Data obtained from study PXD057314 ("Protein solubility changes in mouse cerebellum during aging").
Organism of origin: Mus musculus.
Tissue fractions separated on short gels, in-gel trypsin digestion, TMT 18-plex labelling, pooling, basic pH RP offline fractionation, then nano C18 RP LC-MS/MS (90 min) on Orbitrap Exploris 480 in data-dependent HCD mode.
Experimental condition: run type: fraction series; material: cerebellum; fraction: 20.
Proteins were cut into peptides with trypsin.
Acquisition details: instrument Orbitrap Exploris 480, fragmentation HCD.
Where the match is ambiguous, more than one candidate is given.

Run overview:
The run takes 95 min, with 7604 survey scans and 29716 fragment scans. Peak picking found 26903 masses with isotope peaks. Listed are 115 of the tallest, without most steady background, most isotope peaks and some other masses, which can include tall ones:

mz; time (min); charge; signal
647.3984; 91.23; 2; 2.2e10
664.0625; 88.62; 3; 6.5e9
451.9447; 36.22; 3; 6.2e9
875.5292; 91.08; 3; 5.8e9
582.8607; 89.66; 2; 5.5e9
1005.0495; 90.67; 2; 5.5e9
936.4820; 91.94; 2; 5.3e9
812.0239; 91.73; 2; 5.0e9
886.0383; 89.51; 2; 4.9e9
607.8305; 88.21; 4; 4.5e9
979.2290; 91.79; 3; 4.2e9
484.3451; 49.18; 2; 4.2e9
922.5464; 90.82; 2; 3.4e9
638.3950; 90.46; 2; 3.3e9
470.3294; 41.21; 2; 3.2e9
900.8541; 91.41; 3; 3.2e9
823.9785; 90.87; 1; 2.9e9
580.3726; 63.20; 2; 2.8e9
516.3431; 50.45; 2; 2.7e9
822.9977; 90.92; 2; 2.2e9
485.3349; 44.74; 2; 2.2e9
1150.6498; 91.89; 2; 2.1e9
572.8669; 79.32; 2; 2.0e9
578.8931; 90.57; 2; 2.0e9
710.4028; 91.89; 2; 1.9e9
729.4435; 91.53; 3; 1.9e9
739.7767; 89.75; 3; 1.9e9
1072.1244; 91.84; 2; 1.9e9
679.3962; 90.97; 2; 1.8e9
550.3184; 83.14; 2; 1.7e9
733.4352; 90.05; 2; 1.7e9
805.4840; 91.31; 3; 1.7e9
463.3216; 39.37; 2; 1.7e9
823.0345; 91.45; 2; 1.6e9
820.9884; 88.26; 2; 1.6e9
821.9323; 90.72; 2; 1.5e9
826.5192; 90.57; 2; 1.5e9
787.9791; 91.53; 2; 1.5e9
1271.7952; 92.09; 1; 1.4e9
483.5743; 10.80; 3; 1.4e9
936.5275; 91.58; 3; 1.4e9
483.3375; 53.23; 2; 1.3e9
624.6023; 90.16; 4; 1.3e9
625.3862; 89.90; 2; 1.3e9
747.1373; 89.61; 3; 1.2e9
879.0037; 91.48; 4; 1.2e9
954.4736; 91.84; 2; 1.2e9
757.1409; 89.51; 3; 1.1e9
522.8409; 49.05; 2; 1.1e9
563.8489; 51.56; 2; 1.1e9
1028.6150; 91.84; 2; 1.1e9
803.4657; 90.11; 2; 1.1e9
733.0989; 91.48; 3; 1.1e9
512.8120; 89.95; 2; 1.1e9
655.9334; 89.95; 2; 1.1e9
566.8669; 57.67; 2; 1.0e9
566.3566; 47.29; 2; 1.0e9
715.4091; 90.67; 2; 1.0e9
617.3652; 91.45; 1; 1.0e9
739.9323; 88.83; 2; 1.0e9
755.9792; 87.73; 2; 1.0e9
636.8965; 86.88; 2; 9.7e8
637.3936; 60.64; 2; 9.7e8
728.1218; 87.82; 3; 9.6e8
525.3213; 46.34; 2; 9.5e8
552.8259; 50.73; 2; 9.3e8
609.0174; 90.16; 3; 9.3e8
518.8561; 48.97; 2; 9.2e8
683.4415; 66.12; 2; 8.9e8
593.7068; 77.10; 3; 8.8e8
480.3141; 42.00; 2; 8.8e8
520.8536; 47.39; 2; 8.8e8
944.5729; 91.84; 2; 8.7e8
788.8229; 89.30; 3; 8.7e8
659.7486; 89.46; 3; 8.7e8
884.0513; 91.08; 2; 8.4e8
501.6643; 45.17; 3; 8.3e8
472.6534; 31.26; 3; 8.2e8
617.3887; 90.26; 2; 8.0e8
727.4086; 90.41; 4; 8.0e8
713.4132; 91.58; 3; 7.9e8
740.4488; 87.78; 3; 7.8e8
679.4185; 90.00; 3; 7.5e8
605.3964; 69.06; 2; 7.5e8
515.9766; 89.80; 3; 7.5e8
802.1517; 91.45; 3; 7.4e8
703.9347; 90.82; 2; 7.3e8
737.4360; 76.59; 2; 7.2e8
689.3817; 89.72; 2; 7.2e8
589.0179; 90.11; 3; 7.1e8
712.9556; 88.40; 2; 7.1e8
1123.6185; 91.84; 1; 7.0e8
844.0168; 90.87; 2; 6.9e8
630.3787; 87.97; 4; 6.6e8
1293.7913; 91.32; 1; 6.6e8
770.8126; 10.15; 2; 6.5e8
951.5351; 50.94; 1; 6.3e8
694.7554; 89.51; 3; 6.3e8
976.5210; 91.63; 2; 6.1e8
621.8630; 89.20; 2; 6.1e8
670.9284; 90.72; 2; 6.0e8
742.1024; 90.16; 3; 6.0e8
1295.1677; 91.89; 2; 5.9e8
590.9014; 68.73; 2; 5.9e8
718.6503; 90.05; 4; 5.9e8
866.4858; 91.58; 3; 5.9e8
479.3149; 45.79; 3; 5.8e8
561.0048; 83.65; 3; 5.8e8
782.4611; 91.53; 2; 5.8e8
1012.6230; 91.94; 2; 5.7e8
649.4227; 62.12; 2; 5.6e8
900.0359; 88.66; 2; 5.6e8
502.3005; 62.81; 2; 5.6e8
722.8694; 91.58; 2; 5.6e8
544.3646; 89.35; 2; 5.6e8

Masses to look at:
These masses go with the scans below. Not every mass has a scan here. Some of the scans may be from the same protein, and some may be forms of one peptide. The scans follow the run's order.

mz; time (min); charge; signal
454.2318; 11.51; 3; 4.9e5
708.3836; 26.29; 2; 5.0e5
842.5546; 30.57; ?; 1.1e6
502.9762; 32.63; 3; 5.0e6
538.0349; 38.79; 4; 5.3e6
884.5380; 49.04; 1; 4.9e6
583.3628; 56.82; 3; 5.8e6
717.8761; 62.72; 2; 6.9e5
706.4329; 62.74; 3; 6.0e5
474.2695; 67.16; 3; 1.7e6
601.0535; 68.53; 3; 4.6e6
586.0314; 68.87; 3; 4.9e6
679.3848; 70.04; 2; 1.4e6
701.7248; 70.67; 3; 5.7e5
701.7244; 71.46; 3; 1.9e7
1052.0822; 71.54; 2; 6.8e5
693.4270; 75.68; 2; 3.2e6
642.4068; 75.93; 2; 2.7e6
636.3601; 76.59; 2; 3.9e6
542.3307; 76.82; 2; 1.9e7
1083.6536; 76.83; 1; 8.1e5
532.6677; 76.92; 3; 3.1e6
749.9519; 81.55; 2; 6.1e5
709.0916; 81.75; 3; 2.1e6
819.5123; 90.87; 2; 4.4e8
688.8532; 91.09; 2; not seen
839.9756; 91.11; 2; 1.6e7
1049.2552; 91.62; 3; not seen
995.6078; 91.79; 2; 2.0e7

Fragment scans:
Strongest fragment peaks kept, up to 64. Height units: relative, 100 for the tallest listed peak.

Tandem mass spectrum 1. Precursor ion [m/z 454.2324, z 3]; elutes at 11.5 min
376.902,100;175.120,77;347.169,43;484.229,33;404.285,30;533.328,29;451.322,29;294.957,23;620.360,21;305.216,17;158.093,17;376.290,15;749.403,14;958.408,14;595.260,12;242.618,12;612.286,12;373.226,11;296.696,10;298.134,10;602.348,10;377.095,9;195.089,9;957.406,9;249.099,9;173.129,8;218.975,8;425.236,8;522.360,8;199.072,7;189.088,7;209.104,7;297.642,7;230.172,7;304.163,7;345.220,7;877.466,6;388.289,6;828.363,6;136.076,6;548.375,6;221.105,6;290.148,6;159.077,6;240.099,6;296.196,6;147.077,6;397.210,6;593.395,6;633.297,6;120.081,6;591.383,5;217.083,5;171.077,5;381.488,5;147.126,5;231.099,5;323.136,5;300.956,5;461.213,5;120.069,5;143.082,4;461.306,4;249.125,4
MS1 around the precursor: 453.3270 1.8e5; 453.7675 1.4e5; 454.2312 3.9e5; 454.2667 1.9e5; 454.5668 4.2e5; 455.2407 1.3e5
Fragment matches: 175.120: y1+, 290.148: y2+, 347.169: y3+, 484.229: y4+, 242.618: y4++, 612.286: y5+, 828.363: y7+, 957.406: y8+, 404.285: b1+, 533.328: b2+, 620.360: b3+, 749.403: b4+, 877.466: b5+, 158.093: y1-NH3+, 595.260: y5-NH3+, 297.642: y5-H2O++, 298.134: y5-NH3++, 602.348: b3-H2O+, 376.290: a1+, 189.088: int(ES-CO), 195.089: int(HG), 199.072: int(ES-H2O), 217.083: int(ES), 305.216: tag ion
Possible identities:
#1 (+304.21)-VESEQHGDR - 99%
Protein: DnaJ heat shock protein family (Hsp40) member C13 (Dnajc13, D4AFX7)

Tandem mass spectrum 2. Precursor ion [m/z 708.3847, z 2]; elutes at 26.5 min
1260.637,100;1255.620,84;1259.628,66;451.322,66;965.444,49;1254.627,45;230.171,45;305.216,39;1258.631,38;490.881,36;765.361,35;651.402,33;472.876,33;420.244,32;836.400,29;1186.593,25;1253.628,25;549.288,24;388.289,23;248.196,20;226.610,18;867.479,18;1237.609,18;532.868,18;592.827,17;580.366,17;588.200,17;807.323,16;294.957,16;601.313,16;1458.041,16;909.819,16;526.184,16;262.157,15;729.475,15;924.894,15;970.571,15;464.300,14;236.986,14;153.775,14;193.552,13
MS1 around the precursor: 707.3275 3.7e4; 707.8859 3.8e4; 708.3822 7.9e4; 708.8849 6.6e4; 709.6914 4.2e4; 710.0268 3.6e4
Fragment matches: 451.322: y1+, 580.366: y2+, 651.402: y3+, 867.479: y5+, 420.244: b1+, 549.288: b2+, 765.361: b4+, 836.400: b5+, 965.444: b6+, 305.216: tag ion
Possible identities:
#1 (+304.21)-DESEAEK(+304.21) - 98%
Protein: Protein RCC2 (Rcc2, Q8BK67)

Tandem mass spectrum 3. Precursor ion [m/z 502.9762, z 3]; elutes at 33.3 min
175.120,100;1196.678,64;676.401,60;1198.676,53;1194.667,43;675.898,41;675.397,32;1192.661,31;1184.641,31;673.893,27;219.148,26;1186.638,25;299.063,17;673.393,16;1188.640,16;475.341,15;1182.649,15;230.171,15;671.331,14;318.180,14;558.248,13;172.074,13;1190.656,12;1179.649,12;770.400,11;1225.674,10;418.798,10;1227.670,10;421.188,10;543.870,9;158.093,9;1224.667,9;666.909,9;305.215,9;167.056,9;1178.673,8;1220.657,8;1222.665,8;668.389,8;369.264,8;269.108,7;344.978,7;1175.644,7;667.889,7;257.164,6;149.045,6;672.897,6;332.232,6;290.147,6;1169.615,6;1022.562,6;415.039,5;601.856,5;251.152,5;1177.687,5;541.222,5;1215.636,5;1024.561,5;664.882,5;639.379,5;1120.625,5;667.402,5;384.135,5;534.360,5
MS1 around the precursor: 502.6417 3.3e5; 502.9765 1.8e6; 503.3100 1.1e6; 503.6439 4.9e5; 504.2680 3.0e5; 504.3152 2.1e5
Fragment matches: 175.120: y1+, 290.147: y2+, 421.188: y3+, 558.248: y4+, 671.331: y5+, 770.400: y6+, 369.264: b1++, 418.798: b2++, 475.341: b3++, 543.870: b4++, 666.909: b6++, 158.093: y1-NH3+, 541.222: y4-NH3+, 384.135: int(HMD), 305.215: tag ion
Possible identities:
#1 (+304.21)-K(+304.21)VLHMDR - 99%
Protein: Rab GDP dissociation inhibitor alpha (Gdi1, P50396)

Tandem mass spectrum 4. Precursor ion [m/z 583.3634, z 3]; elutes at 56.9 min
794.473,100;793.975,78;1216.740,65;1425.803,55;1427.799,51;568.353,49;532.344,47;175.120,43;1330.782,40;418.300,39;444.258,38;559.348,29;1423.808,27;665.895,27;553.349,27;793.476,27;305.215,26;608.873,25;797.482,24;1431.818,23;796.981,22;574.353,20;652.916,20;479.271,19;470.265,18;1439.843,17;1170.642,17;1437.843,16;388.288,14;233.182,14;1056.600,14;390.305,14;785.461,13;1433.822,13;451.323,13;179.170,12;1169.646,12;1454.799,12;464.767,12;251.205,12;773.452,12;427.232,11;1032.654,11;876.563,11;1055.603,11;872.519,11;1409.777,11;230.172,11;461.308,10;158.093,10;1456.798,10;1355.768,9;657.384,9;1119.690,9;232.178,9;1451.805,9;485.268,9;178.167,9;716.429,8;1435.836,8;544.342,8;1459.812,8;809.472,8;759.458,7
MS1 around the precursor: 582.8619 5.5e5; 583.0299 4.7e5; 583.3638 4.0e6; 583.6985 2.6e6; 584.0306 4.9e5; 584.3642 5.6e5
Fragment matches: 175.120: y1+, 444.258: y4+, 876.563: y5+, 1032.654: y7+, 1119.690: y8+, 1216.740: y9+, 608.873: y9++, 1330.782: y10+, 665.895: y10++, 418.300: b1+, 532.344: b2+, 716.429: b4+, 773.452: b5+, 872.519: b6+, 652.916: b7++, 158.093: y1-NH3+, 427.232: y4-NH3+, 657.384: y10-NH3++, 390.305: a1+, 305.215: tag ion
Possible identities:
#1 (+304.21)-INPSGVK(+304.21)PTAR - 99%
Protein: Kelch domain-containing protein 4 (Klhdc4, Q921I2)

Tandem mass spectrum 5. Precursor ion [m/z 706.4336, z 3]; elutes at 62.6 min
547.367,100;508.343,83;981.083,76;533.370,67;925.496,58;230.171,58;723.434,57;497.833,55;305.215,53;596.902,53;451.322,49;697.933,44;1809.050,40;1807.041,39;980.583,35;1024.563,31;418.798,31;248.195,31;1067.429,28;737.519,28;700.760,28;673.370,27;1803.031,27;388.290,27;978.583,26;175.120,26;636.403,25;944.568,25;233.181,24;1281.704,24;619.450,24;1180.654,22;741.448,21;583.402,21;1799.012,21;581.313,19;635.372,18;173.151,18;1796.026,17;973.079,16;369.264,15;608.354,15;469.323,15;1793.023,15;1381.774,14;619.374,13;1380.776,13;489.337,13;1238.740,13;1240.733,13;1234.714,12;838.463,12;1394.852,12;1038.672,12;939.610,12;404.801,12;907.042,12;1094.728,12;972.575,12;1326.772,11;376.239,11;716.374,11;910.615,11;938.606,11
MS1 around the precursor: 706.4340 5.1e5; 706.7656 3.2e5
Fragment matches: 451.322: y1+, 508.343: y2+, 636.403: y3+, 723.434: y4+, 838.463: y5+, 925.496: y6+, 1024.563: y7+, 1180.654: y9+, 1281.704: y10+, 1380.776: y11+, 737.519: b1+, 369.264: b1++, 418.798: b2++, 469.323: b3++, 497.833: b4++, 547.367: b5++, 596.902: b6++, 1394.852: b8+, 697.933: b8++, 741.448: b9++, 619.374: y3-NH3+, 700.760: prec-NH3+++, 305.215: tag ion, 1381.774: y11+ 13C
Possible identities:
#1 (+304.21)-K(+304.21)VTGVVSDSQGK(+304.21) - 99%
Protein: Oxysterol-binding protein 2 (Osbp2, Q5QNQ6)

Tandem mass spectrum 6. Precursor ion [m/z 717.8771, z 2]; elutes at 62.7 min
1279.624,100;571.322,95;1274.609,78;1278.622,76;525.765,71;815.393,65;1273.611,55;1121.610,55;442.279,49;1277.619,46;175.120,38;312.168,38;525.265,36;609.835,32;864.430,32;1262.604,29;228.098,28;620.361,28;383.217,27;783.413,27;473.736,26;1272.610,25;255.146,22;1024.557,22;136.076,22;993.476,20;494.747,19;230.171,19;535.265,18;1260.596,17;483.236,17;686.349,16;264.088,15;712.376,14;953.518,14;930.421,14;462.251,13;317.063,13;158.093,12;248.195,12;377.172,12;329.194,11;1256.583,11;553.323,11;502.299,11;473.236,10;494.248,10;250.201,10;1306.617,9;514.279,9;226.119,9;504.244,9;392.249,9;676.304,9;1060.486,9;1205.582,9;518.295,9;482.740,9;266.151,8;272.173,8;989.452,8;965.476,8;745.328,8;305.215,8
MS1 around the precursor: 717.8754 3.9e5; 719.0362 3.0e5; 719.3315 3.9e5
Fragment matches: 175.120: y1+, 272.173: y2+, 329.194: y3+, 442.279: y4+, 571.322: y5+, 686.349: y6+, 815.393: y7+, 930.421: y8+, 392.249: b1+, 620.361: b3+, 864.430: b5+, 993.476: b6+, 158.093: y1-NH3+, 255.146: y2-NH3+, 312.168: y3-NH3+, 965.476: a6+, 305.215: tag ion
Possible identities:
#1 (+304.21)-SLDEDELGPR - 99%
Protein: WASP homolog-associated protein with actin, membranes and microtubules (Whamm, Q571B6)

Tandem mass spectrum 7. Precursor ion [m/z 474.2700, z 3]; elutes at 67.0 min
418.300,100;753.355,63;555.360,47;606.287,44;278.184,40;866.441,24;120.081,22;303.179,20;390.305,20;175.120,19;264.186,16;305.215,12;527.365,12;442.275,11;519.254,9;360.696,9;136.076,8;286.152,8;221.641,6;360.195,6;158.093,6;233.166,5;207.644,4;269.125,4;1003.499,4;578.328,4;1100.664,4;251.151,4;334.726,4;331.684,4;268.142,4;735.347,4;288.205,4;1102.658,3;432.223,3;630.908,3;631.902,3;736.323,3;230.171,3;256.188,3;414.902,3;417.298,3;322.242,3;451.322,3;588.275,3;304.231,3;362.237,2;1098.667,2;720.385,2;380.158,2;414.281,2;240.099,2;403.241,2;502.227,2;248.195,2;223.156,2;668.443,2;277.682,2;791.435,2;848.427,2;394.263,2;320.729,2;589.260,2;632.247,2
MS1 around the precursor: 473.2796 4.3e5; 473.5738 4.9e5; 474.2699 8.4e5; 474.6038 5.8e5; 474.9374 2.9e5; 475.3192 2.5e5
Fragment matches: 175.120: y1+, 303.179: y2+, 432.223: y3+, 519.254: y4+, 606.287: y5+, 753.355: y6+, 866.441: y7+, 1003.499: y8+, 418.300: b1+, 555.360: b2+, 278.184: b2++, 668.443: b3+, 334.726: b3++, 158.093: y1-NH3+, 286.152: y2-NH3+, 502.227: y4-NH3+, 588.275: y5-H2O+, 589.260: y5-NH3+, 735.347: y6-H2O+, 736.323: y6-NH3+, 848.427: y7-H2O+, 390.305: a1+, 527.365: a2+, 223.156: int(HL-CO), 251.151: int(HL), 120.081: F immonium, 305.215: tag ion
Possible identities:
#1 (+304.21)-LHLFSSEQR - 99%
Protein: DnaJ heat shock protein family (Hsp40) member C13 (Dnajc13, D4AFX7)

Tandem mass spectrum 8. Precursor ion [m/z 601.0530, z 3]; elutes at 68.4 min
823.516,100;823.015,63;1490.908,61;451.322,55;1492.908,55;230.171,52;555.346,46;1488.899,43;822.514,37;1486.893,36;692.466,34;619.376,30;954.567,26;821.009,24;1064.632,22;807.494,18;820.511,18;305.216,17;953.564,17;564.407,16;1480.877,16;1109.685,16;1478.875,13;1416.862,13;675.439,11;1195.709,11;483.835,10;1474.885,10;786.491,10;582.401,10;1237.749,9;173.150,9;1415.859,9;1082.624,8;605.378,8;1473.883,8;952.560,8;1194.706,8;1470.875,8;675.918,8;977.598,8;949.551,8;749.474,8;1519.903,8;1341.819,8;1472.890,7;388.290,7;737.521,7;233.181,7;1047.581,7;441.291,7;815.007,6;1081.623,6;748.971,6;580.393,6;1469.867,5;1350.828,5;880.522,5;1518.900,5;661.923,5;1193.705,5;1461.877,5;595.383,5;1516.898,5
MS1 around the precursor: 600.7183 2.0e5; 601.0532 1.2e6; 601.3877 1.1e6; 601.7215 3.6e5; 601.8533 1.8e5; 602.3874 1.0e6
Fragment matches: 451.322: y1+, 564.407: y2+, 692.466: y3+, 807.494: y4+, 977.598: y6+, 1064.632: y7+, 737.521: b1+, 441.291: b3++, 1109.685: b5+, 555.346: b5++, 1237.749: b6+, 619.376: b6++, 1350.828: b7+, 675.918: b7++, 675.439: y3-NH3+, 595.383: prec-NH3+++, 305.216: tag ion
Possible identities:
#1 (+304.21)-K(+304.21)SGLDQIK(+304.21) - 99%
Protein: HECT domain E3 ubiquitin protein ligase 4 (Hectd4, E9Q2E4)

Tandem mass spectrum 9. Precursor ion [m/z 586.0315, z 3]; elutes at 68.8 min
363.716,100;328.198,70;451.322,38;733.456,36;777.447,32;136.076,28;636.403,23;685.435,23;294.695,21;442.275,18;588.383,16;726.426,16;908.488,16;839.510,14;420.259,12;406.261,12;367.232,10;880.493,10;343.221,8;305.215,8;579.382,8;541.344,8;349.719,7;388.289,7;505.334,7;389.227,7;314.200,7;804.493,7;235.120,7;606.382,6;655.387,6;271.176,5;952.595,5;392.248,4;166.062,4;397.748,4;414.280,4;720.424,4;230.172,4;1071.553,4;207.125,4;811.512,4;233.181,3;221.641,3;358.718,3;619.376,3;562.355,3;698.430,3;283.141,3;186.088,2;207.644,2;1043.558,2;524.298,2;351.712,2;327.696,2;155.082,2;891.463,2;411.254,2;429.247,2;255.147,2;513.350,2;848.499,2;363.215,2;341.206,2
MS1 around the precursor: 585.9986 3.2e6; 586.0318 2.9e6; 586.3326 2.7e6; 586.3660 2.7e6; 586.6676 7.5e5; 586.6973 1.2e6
Fragment matches: 451.322: y1+, 579.382: y2+, 636.403: y3+, 733.456: y4+, 367.232: y4++, 804.493: y5+, 442.275: b1+, 221.641: b1++, 541.344: b2+, 271.176: b2++, 655.387: b3+, 328.198: b3++, 726.426: b4+, 363.716: b4++, 839.510: b5+, 420.259: b5++, 952.595: b6+, 562.355: y2-NH3+, 619.376: y3-NH3+, 358.718: y4-NH3++, 411.254: b5-H2O++, 414.280: a1+, 513.350: a2+, 698.430: a4+, 811.512: a5+, 155.082: int(PG), 186.088: int(NA), 283.141: int(PGQ), 305.215: tag ion
Possible identities:
#1 (+304.21)-HVNALIAPGQK(+304.21) - 99%
Protein: ATP-binding cassette sub-family C member 8 (Abcc8, B2RUS7)

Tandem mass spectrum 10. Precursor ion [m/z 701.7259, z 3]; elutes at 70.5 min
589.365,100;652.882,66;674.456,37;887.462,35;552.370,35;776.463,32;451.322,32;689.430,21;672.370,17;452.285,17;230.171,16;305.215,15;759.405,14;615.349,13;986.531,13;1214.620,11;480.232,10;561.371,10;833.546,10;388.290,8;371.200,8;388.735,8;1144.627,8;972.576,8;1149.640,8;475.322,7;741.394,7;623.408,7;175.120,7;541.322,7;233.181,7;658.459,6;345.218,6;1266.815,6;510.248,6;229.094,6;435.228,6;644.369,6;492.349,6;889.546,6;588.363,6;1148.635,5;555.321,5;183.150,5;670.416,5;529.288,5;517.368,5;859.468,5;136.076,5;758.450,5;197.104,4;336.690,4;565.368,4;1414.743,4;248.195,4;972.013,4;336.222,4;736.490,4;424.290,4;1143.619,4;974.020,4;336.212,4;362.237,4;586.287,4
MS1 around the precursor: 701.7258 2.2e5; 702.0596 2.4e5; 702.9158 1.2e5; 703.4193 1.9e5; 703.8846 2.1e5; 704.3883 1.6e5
Fragment matches: 451.322: y1+, 552.370: y2+, 689.430: y3+, 345.218: y3++, 776.463: y4+, 388.735: y4++, 889.546: y5+, 452.285: b1+, 615.349: b2+, 672.370: b3+, 759.405: b4+, 887.462: b5+, 986.531: b6+, 1214.620: b8+, 1414.743: b10+, 336.212: y3-H2O++, 758.450: y4-H2O+, 741.394: b4-H2O+, 424.290: a1+, 644.369: a3+, 859.468: a5+, 136.076: Y immonium, 305.215: tag ion
Possible identities:
#1 (+304.21)-FYGSQVNNISHTK(+304.21) - 99%
Protein: Actin nucleation-promoting factor WASL (Wasl, Q91YD9)

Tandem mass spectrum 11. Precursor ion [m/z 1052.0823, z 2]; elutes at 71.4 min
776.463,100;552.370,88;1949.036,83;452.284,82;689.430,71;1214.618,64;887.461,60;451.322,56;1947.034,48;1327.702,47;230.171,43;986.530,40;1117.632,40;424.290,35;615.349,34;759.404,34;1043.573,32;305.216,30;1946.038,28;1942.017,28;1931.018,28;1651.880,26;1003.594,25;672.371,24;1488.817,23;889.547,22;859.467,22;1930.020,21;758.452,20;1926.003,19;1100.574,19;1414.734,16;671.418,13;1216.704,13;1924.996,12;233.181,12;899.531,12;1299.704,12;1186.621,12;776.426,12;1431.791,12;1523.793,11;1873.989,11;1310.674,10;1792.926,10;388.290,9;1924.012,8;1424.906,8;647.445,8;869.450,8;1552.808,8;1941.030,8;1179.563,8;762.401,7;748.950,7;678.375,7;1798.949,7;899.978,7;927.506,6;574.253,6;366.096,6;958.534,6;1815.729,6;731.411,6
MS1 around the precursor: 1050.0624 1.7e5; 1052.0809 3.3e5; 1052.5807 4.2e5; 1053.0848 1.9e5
Same neutral mass as scan 10, at another charge. Recurring here: that scan's b6+, b8+, b10+, y1+, y2+, y3+, y4+ and y5+.
Fragment matches: 451.322: y1+, 552.370: y2+, 689.430: y3+, 776.463: y4+, 889.547: y5+, 1003.594: y6+, 1117.632: y7+, 1216.704: y8+, 1431.791: y10+, 1488.817: y11+, 1651.880: y12+, 452.284: b1+, 615.349: b2+, 672.371: b3+, 759.404: b4+, 887.461: b5+, 986.530: b6+, 1100.574: b7+, 1214.618: b8+, 1327.702: b9+, 1414.734: b10+, 671.418: y3-H2O+, 758.452: y4-H2O+, 869.450: b5-H2O+, 1310.674: b9-NH3+, 424.290: a1+, 731.411: a4+, 859.467: a5+, 958.534: a6+, 1186.621: a8+, 1299.704: a9+, 1043.573: prec-NH3++, 305.216: tag ion
Possible identities:
#1 (+304.21)-FYGSQVNNISHTK(+304.21) - 99%
Protein: Actin nucleation-promoting factor WASL (Wasl, Q91YD9)

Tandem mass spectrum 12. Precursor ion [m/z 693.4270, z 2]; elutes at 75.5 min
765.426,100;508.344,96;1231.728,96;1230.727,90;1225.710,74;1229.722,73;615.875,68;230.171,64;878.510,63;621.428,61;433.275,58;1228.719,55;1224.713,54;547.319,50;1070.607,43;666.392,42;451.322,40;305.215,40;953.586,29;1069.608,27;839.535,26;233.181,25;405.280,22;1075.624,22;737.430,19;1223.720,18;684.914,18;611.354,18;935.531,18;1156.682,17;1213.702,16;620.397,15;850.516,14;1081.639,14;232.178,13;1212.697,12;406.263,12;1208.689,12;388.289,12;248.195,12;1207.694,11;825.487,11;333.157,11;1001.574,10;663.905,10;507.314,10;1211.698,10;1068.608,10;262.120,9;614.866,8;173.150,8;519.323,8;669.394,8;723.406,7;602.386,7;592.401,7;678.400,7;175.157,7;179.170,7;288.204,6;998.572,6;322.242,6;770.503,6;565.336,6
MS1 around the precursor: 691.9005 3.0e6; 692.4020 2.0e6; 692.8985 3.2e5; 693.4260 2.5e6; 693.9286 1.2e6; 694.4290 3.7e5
Fragment matches: 451.322: y1+, 508.344: y2+, 621.428: y3+, 839.535: y5+, 953.586: y6+, 433.275: b1+, 547.319: b2+, 765.426: b4+, 878.510: b5+, 935.531: b6+, 405.280: a1+, 519.323: a2+, 666.392: a3+, 737.430: a4+, 850.516: a5+, 684.914: prec-NH3++, 333.157: int(NFA), 305.215: tag ion
Possible identities:
#1 (+304.21)-QNFALGK(+304.21) - 90%
Protein: DCC-interacting protein 13-beta (Appl2, Q8K3G9)

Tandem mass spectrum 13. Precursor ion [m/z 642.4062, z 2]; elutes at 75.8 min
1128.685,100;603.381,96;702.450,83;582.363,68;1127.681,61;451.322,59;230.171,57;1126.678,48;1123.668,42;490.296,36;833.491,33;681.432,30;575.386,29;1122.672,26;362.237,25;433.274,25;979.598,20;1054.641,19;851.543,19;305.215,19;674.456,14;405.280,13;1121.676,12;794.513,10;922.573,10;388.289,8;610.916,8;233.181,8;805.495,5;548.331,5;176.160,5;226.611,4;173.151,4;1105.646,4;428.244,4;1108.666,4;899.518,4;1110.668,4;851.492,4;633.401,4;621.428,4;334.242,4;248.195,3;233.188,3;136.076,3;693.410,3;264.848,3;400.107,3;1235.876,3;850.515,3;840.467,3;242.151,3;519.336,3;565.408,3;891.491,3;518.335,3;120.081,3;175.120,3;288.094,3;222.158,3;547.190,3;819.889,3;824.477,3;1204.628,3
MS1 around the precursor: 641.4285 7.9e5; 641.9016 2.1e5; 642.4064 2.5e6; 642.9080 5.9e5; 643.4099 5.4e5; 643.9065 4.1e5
Fragment matches: 451.322: y1+, 582.363: y2+, 681.432: y3+, 794.513: y4+, 851.543: y5+, 922.573: y6+, 362.237: b1+, 433.274: b2+, 490.296: b3+, 603.381: b4+, 702.450: b5+, 833.491: b6+, 334.242: a1+, 405.280: a2+, 575.386: a4+, 674.456: a5+, 805.495: a6+, 633.401: prec-H2O++, 242.151: int(AGL), 305.215: tag ion
Possible identities:
#1 (+304.21)-GAGLVMK(+304.21) - 99%
Protein: DnaJ heat shock protein family (Hsp40) member C13 (Dnajc13, D4AFX7)

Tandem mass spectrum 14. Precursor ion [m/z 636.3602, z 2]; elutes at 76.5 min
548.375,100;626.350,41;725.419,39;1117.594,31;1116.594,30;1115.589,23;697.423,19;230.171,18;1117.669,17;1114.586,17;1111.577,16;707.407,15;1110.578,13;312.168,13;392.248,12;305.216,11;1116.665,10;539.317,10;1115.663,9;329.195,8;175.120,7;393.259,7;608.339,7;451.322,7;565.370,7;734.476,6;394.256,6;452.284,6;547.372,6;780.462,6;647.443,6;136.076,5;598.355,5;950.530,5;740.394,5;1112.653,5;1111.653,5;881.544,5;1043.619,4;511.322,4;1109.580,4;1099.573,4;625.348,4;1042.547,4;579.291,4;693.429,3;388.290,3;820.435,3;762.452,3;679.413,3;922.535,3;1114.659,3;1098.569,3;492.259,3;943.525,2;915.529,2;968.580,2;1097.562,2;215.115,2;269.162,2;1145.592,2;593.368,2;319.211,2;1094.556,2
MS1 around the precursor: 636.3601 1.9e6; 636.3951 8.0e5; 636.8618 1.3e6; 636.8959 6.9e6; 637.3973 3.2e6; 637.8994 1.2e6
Fragment matches: 175.120: y1+, 329.195: y3+, 492.259: y4+, 579.291: y5+, 820.435: y7+, 452.284: b1+, 565.370: b2+, 693.429: b3+, 780.462: b4+, 943.525: b5+, 215.115: y2-NH3+, 312.168: y3-NH3+, 762.452: b4-H2O+, 915.529: a5+, 136.076: Y immonium, 305.216: tag ion
Possible identities:
#1 (+304.21)-FLQSYPGR - 90%
Protein: Protein CASP (Cux1, P70403)

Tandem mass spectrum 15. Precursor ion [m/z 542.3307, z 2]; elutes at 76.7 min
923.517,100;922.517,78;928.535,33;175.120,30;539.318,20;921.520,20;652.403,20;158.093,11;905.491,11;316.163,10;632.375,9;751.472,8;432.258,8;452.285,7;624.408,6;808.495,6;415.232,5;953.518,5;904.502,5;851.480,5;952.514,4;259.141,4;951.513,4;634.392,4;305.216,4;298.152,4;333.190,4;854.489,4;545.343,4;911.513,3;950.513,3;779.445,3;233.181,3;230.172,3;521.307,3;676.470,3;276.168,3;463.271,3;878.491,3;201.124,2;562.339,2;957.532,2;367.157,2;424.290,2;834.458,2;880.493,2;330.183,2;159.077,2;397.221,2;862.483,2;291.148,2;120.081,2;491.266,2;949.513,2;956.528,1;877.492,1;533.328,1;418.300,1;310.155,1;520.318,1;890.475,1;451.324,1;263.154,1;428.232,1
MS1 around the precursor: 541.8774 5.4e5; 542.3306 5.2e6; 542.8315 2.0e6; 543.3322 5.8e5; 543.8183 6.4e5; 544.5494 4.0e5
Fragment matches: 175.120: y1+, 276.168: y2+, 333.190: y3+, 432.258: y4+, 545.343: y5+, 632.375: y6+, 452.285: b1+, 539.318: b2+, 652.403: b3+, 751.472: b4+, 808.495: b5+, 158.093: y1-NH3+, 259.141: y2-NH3+, 316.163: y3-NH3+, 415.232: y4-NH3+, 521.307: b2-H2O+, 634.392: b3-H2O+, 424.290: a1+, 624.408: a3+, 533.328: prec-H2O++, 120.081: F immonium, 305.216: tag ion
Possible identities:
#1 (+304.21)-FSIVGTR - 99%
Protein: Tropomodulin-1 (Tmod1, P49813)

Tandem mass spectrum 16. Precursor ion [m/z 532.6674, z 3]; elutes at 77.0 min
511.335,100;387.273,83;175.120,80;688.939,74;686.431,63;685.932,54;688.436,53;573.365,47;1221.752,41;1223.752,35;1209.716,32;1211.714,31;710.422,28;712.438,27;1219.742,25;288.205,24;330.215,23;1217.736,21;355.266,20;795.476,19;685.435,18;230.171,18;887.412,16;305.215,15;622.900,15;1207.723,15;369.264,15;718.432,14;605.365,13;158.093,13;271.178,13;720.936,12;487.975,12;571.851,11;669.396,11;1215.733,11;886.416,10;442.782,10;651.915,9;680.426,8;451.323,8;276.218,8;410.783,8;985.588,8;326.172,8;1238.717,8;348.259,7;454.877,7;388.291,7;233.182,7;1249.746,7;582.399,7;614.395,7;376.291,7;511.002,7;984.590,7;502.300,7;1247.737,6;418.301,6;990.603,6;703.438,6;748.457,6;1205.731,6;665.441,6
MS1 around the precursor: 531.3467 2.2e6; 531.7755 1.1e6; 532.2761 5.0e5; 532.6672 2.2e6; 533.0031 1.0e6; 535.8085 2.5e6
Fragment matches: 175.120: y1+, 288.205: y2+, 387.273: y3+, 502.300: y4+, 712.438: y6+, 369.264: b1++, 442.782: b2++, 1209.716: b5+, 605.365: b5++, 158.093: y1-NH3+, 271.178: y2-NH3+, 795.476: y7-CH4SO+, 511.335: prec-CH4SO+++, 326.172: int(PLD), 305.215: tag ion
Possible identities:
#1 (+304.21)-K(+304.21)M(+15.99)PLDVLR - 99%
Protein: Ras-related protein Rab-12 (Rab12, P35283)

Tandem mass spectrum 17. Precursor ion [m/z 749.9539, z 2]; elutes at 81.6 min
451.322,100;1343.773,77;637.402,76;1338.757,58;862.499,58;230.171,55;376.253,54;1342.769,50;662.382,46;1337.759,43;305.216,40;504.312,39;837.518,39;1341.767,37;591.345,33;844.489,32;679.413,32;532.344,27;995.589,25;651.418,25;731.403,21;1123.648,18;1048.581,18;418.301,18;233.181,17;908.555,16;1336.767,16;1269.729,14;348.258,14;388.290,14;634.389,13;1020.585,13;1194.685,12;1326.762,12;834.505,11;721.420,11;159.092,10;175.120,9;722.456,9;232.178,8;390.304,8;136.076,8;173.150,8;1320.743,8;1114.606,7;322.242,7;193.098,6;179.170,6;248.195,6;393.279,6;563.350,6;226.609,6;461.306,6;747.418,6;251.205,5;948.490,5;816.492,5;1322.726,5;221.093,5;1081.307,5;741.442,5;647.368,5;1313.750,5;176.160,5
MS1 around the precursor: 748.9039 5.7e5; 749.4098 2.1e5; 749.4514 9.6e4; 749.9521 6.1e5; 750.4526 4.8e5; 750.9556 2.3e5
Fragment matches: 451.322: y1+, 637.402: y2+, 837.518: y4+, 908.555: y5+, 995.589: y6+, 1123.648: y7+, 376.253: b1+, 504.312: b2+, 591.345: b3+, 662.382: b4+, 862.499: b6+, 1048.581: b7+, 731.403: b5-H2O+, 844.489: b6-H2O+, 348.258: a1+, 563.350: a3+, 634.389: a4+, 834.505: a6+, 1020.585: a7+, 741.442: prec-NH3++, 159.092: W immonium, 305.216: tag ion
Possible identities:
#1 (+304.21)-AQSASLWK(+304.21) - 99%
Protein: Integrator complex subunit 9 (Ints9, Q8K114)

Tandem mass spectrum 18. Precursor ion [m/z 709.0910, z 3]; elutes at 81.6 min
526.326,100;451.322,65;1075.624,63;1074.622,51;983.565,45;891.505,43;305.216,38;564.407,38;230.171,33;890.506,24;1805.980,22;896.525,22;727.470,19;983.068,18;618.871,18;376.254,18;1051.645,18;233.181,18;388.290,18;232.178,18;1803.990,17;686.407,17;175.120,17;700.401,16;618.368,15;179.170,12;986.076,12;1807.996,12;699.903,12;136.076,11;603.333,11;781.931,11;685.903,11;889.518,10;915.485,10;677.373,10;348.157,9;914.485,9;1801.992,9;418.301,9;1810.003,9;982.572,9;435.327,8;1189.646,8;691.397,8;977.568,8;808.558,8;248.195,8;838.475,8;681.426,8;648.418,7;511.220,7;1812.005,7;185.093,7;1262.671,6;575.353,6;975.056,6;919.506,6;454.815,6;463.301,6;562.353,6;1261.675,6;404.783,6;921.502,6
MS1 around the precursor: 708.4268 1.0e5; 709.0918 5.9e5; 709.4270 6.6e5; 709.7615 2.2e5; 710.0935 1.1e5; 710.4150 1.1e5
Fragment matches: 451.322: y1+, 564.407: y2+, 727.470: y3+, 977.568: y5+, 1074.622: y6+, 1189.646: y7+, 376.254: b1+, 808.558: b2+, 404.783: b2++, 1051.645: b4+, 526.326: b4++, 618.368: b6++, 699.903: b7++, 348.157: int(PSY), 511.220: int(PSYY), 136.076: Y immonium, 305.216: tag ion, 618.871: b6++ 13C, 700.401: b7++ 13C, 1075.624: y6+ 13C
Possible identities:
#1 (+304.21)-AK(+304.21)QDPSYYLK(+304.21) - 99%
Protein: RING-type E3 ubiquitin-protein ligase PPIL2 (Ppil2, Q9D787)

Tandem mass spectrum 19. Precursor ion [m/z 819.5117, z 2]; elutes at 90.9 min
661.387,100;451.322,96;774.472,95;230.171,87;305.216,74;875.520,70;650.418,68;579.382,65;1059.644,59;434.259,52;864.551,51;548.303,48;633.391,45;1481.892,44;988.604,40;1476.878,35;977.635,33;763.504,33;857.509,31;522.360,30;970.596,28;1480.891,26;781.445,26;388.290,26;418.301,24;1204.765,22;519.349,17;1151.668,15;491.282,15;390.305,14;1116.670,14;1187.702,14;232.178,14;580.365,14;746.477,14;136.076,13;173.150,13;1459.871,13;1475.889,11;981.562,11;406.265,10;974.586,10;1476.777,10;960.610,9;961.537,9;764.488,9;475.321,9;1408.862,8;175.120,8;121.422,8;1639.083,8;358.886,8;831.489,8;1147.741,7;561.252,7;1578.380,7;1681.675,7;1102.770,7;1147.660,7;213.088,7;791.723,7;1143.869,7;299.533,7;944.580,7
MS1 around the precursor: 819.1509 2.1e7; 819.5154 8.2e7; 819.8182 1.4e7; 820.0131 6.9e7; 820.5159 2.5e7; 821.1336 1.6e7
Fragment matches: 451.322: y1+, 522.360: y2+, 579.382: y3+, 650.418: y4+, 763.504: y5+, 864.551: y6+, 977.635: y7+, 1147.741: y9+, 1204.765: y10+, 434.259: b1+, 491.282: b2+, 548.303: b3+, 661.387: b4+, 774.472: b5+, 875.520: b6+, 988.604: b7+, 1059.644: b8+, 1116.670: b9+, 1187.702: b10+, 633.391: y4-NH3+, 746.477: y5-NH3+, 960.610: y7-NH3+, 857.509: b6-H2O+, 970.596: b7-H2O+, 406.265: a1+, 305.216: tag ion
Possible identities:
#1 (+304.21)-EGGLLTLAGAK(+304.21) - 99%
Protein: Dihydropteridine reductase (Qdpr, Q8BVI4)

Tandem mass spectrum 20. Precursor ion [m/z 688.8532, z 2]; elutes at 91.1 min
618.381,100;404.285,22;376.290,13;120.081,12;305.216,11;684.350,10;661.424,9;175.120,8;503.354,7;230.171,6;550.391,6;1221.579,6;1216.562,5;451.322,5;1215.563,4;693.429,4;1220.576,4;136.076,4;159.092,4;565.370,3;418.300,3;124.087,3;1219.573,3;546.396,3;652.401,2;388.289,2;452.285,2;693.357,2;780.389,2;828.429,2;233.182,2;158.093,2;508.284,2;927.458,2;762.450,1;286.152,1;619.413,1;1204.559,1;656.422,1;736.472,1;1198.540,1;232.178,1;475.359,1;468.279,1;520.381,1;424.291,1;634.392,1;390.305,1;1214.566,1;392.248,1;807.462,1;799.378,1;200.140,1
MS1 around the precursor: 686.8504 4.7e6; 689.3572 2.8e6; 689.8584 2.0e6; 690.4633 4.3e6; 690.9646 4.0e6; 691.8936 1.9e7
Fragment matches: 175.120: y1+, 684.350: y5+, 799.378: y6+, 392.248: b1+, 693.357: b3+, 780.389: b4+, 927.458: b5+, 158.093: y1-NH3+, 286.152: y2-NH3+, 120.081: F immonium, 159.092: W immonium, 305.216: tag ion
Possible identities:
#1 (+304.21)-SWDSFFQR - 99%
Protein: 2-oxoglutarate dehydrogenase-like, mitochondrial (Ogdhl, E9Q7L0)

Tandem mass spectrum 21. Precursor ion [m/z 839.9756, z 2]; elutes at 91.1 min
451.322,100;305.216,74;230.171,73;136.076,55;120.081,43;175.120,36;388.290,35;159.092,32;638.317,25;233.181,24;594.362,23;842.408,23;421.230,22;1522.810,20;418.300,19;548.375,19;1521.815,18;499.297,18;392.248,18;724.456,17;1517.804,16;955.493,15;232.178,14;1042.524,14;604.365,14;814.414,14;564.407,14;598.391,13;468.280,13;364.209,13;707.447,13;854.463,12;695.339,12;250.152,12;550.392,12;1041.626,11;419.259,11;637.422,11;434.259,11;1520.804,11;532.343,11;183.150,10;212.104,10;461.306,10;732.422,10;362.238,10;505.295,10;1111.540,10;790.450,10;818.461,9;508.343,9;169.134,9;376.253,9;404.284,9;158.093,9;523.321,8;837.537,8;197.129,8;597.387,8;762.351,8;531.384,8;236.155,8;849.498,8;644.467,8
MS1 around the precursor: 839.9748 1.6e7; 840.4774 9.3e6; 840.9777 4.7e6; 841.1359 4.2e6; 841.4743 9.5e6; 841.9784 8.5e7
Fragment matches: 451.322: y1+, 550.392: y2+, 637.422: y3+, 724.456: y4+, 837.537: y5+, 1041.626: y7+, 392.248: b1+, 638.317: b3+, 695.339: b4+, 842.408: b5+, 955.493: b6+, 1042.524: b7+, 1111.540: b8-H2O+, 814.414: a5+, 120.081: F immonium, 305.216: tag ion
Possible identities:
#1 (+304.21)-SMDGFLSSVK(+304.21) - 99%
Protein: DCC-interacting protein 13-beta (Appl2, Q8K3G9)

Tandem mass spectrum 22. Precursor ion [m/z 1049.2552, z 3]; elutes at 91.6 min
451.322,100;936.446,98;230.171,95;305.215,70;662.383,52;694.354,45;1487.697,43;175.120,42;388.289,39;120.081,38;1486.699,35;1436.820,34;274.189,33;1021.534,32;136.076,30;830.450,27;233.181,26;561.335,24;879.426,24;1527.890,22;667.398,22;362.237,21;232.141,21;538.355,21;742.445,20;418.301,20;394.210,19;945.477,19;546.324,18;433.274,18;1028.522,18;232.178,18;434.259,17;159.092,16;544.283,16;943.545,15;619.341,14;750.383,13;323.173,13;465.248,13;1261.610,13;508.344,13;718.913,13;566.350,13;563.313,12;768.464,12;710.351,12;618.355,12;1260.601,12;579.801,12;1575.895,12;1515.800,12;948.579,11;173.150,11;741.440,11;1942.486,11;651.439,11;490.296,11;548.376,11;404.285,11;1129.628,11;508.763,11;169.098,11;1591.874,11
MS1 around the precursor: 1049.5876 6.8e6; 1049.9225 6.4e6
Fragment matches: 451.322: y1+, 1591.874: y11+, 1129.628: y19++, 563.313: b3+, 694.354: b4+, 945.477: b7+, 1527.890: y11-CH4SO+, 305.215: tag ion
Possible identities:
#1 (+304.21)-NSGMPPGAAAIAVLPVTLDTPM(+15.99)NRK(+304.21) - 85%
#2 other - 15%
Protein: Dihydropteridine reductase (Qdpr, Q8BVI4)

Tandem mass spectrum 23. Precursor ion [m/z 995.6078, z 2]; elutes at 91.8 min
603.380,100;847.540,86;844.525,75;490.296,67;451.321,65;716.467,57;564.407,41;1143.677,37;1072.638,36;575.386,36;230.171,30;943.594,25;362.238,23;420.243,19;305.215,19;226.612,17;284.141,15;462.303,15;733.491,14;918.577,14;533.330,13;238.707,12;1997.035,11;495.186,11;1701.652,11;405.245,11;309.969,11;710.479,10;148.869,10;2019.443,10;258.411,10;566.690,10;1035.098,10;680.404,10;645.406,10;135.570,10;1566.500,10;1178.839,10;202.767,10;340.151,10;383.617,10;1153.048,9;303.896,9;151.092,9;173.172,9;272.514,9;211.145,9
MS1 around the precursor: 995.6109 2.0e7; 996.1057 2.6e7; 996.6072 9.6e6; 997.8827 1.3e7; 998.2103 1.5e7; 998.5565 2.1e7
Fragment matches: 451.321: y1+, 564.407: y2+, 847.540: y4+, 918.577: y5+, 362.238: b1+, 490.296: b2+, 603.380: b3+, 716.467: b4+, 844.525: b5+, 943.594: b6+, 1072.638: b7+, 1143.677: b8+, 462.303: a2+, 575.386: a3+, 284.141: int(PW), 305.215: tag ion
Possible identities:
#1 (+304.21)-GQIIQVEAPWIK(+304.21) - 99%
Protein: D-amino-acid oxidase (Dao, P18894)

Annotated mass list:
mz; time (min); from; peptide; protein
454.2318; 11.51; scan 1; (+304.21)-VESEQHGDR; Dnajc13
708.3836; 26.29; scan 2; (+304.21)-DESEAEK(+304.21); Rcc2
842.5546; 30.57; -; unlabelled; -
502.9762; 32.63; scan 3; (+304.21)-K(+304.21)VLHMDR; Gdi1
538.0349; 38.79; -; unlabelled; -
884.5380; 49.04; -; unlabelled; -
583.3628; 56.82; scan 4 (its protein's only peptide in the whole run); (+304.21)-INPSGVK(+304.21)PTAR; Klhdc4 (rests on one peptide)
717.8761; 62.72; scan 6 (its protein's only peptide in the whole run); (+304.21)-SLDEDELGPR; Whamm (rests on one peptide)
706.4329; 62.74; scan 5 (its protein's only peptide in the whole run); (+304.21)-K(+304.21)VTGVVSDSQGK(+304.21); Osbp2 (rests on one peptide)
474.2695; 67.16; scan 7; (+304.21)-LHLFSSEQR; Dnajc13
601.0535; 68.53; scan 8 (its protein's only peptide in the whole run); (+304.21)-K(+304.21)SGLDQIK(+304.21); Hectd4 (rests on one peptide)
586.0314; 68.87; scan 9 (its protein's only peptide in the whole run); (+304.21)-HVNALIAPGQK(+304.21); Abcc8 (rests on one peptide)
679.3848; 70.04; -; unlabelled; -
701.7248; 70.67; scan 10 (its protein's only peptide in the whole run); (+304.21)-FYGSQVNNISHTK(+304.21); Wasl (rests on one peptide)
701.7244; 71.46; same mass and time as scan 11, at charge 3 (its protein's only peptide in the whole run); (+304.21)-FYGSQVNNISHTK(+304.21); Wasl (rests on one peptide)
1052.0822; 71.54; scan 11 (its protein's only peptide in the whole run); (+304.21)-FYGSQVNNISHTK(+304.21); Wasl (rests on one peptide)
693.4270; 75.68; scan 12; (+304.21)-QNFALGK(+304.21); Appl2
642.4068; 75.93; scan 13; (+304.21)-GAGLVMK(+304.21); Dnajc13
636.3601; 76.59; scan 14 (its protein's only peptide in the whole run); (+304.21)-FLQSYPGR; Cux1 (rests on one peptide)
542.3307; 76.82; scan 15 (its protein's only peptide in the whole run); (+304.21)-FSIVGTR; Tmod1 (rests on one peptide)
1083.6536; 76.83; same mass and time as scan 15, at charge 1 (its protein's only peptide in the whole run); (+304.21)-FSIVGTR; Tmod1 (rests on one peptide)
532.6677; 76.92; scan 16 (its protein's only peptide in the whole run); (+304.21)-K(+304.21)M(+15.99)PLDVLR; Rab12 (rests on one peptide)
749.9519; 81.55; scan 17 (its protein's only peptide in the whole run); (+304.21)-AQSASLWK(+304.21); Ints9 (rests on one peptide)
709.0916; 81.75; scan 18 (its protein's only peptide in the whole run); (+304.21)-AK(+304.21)QDPSYYLK(+304.21); Ppil2 (rests on one peptide)
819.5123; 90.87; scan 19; (+304.21)-EGGLLTLAGAK(+304.21); Qdpr
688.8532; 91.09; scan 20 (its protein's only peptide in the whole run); (+304.21)-SWDSFFQR; Ogdhl (rests on one peptide)
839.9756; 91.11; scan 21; (+304.21)-SMDGFLSSVK(+304.21); Appl2
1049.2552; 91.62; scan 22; (+304.21)-NSGMPPGAAAIAVLPVTLDTPM(+15.99)NRK(+304.21); Qdpr
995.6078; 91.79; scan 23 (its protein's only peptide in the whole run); (+304.21)-GQIIQVEAPWIK(+304.21); Dao (rests on one peptide)

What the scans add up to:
- Scans 1, 7 and 13: 3 peptides of DnaJ heat shock protein family (Hsp40) member C13 (Dnajc13, D4AFX7). These scans cover residues 179-187, 580-586 and 1742-1750 of its 2248 residues.
- Scans 12 and 21: 2 peptides of DCC-interacting protein 13-beta (Appl2, Q8K3G9). These scans cover residues 71-77 and 221-230 of its 662 residues.
- Scans 19 and 22: 2 peptides of Dihydropteridine reductase (Qdpr, Q8BVI4). These scans cover residues 125-135 and 165-189 of its 241 residues.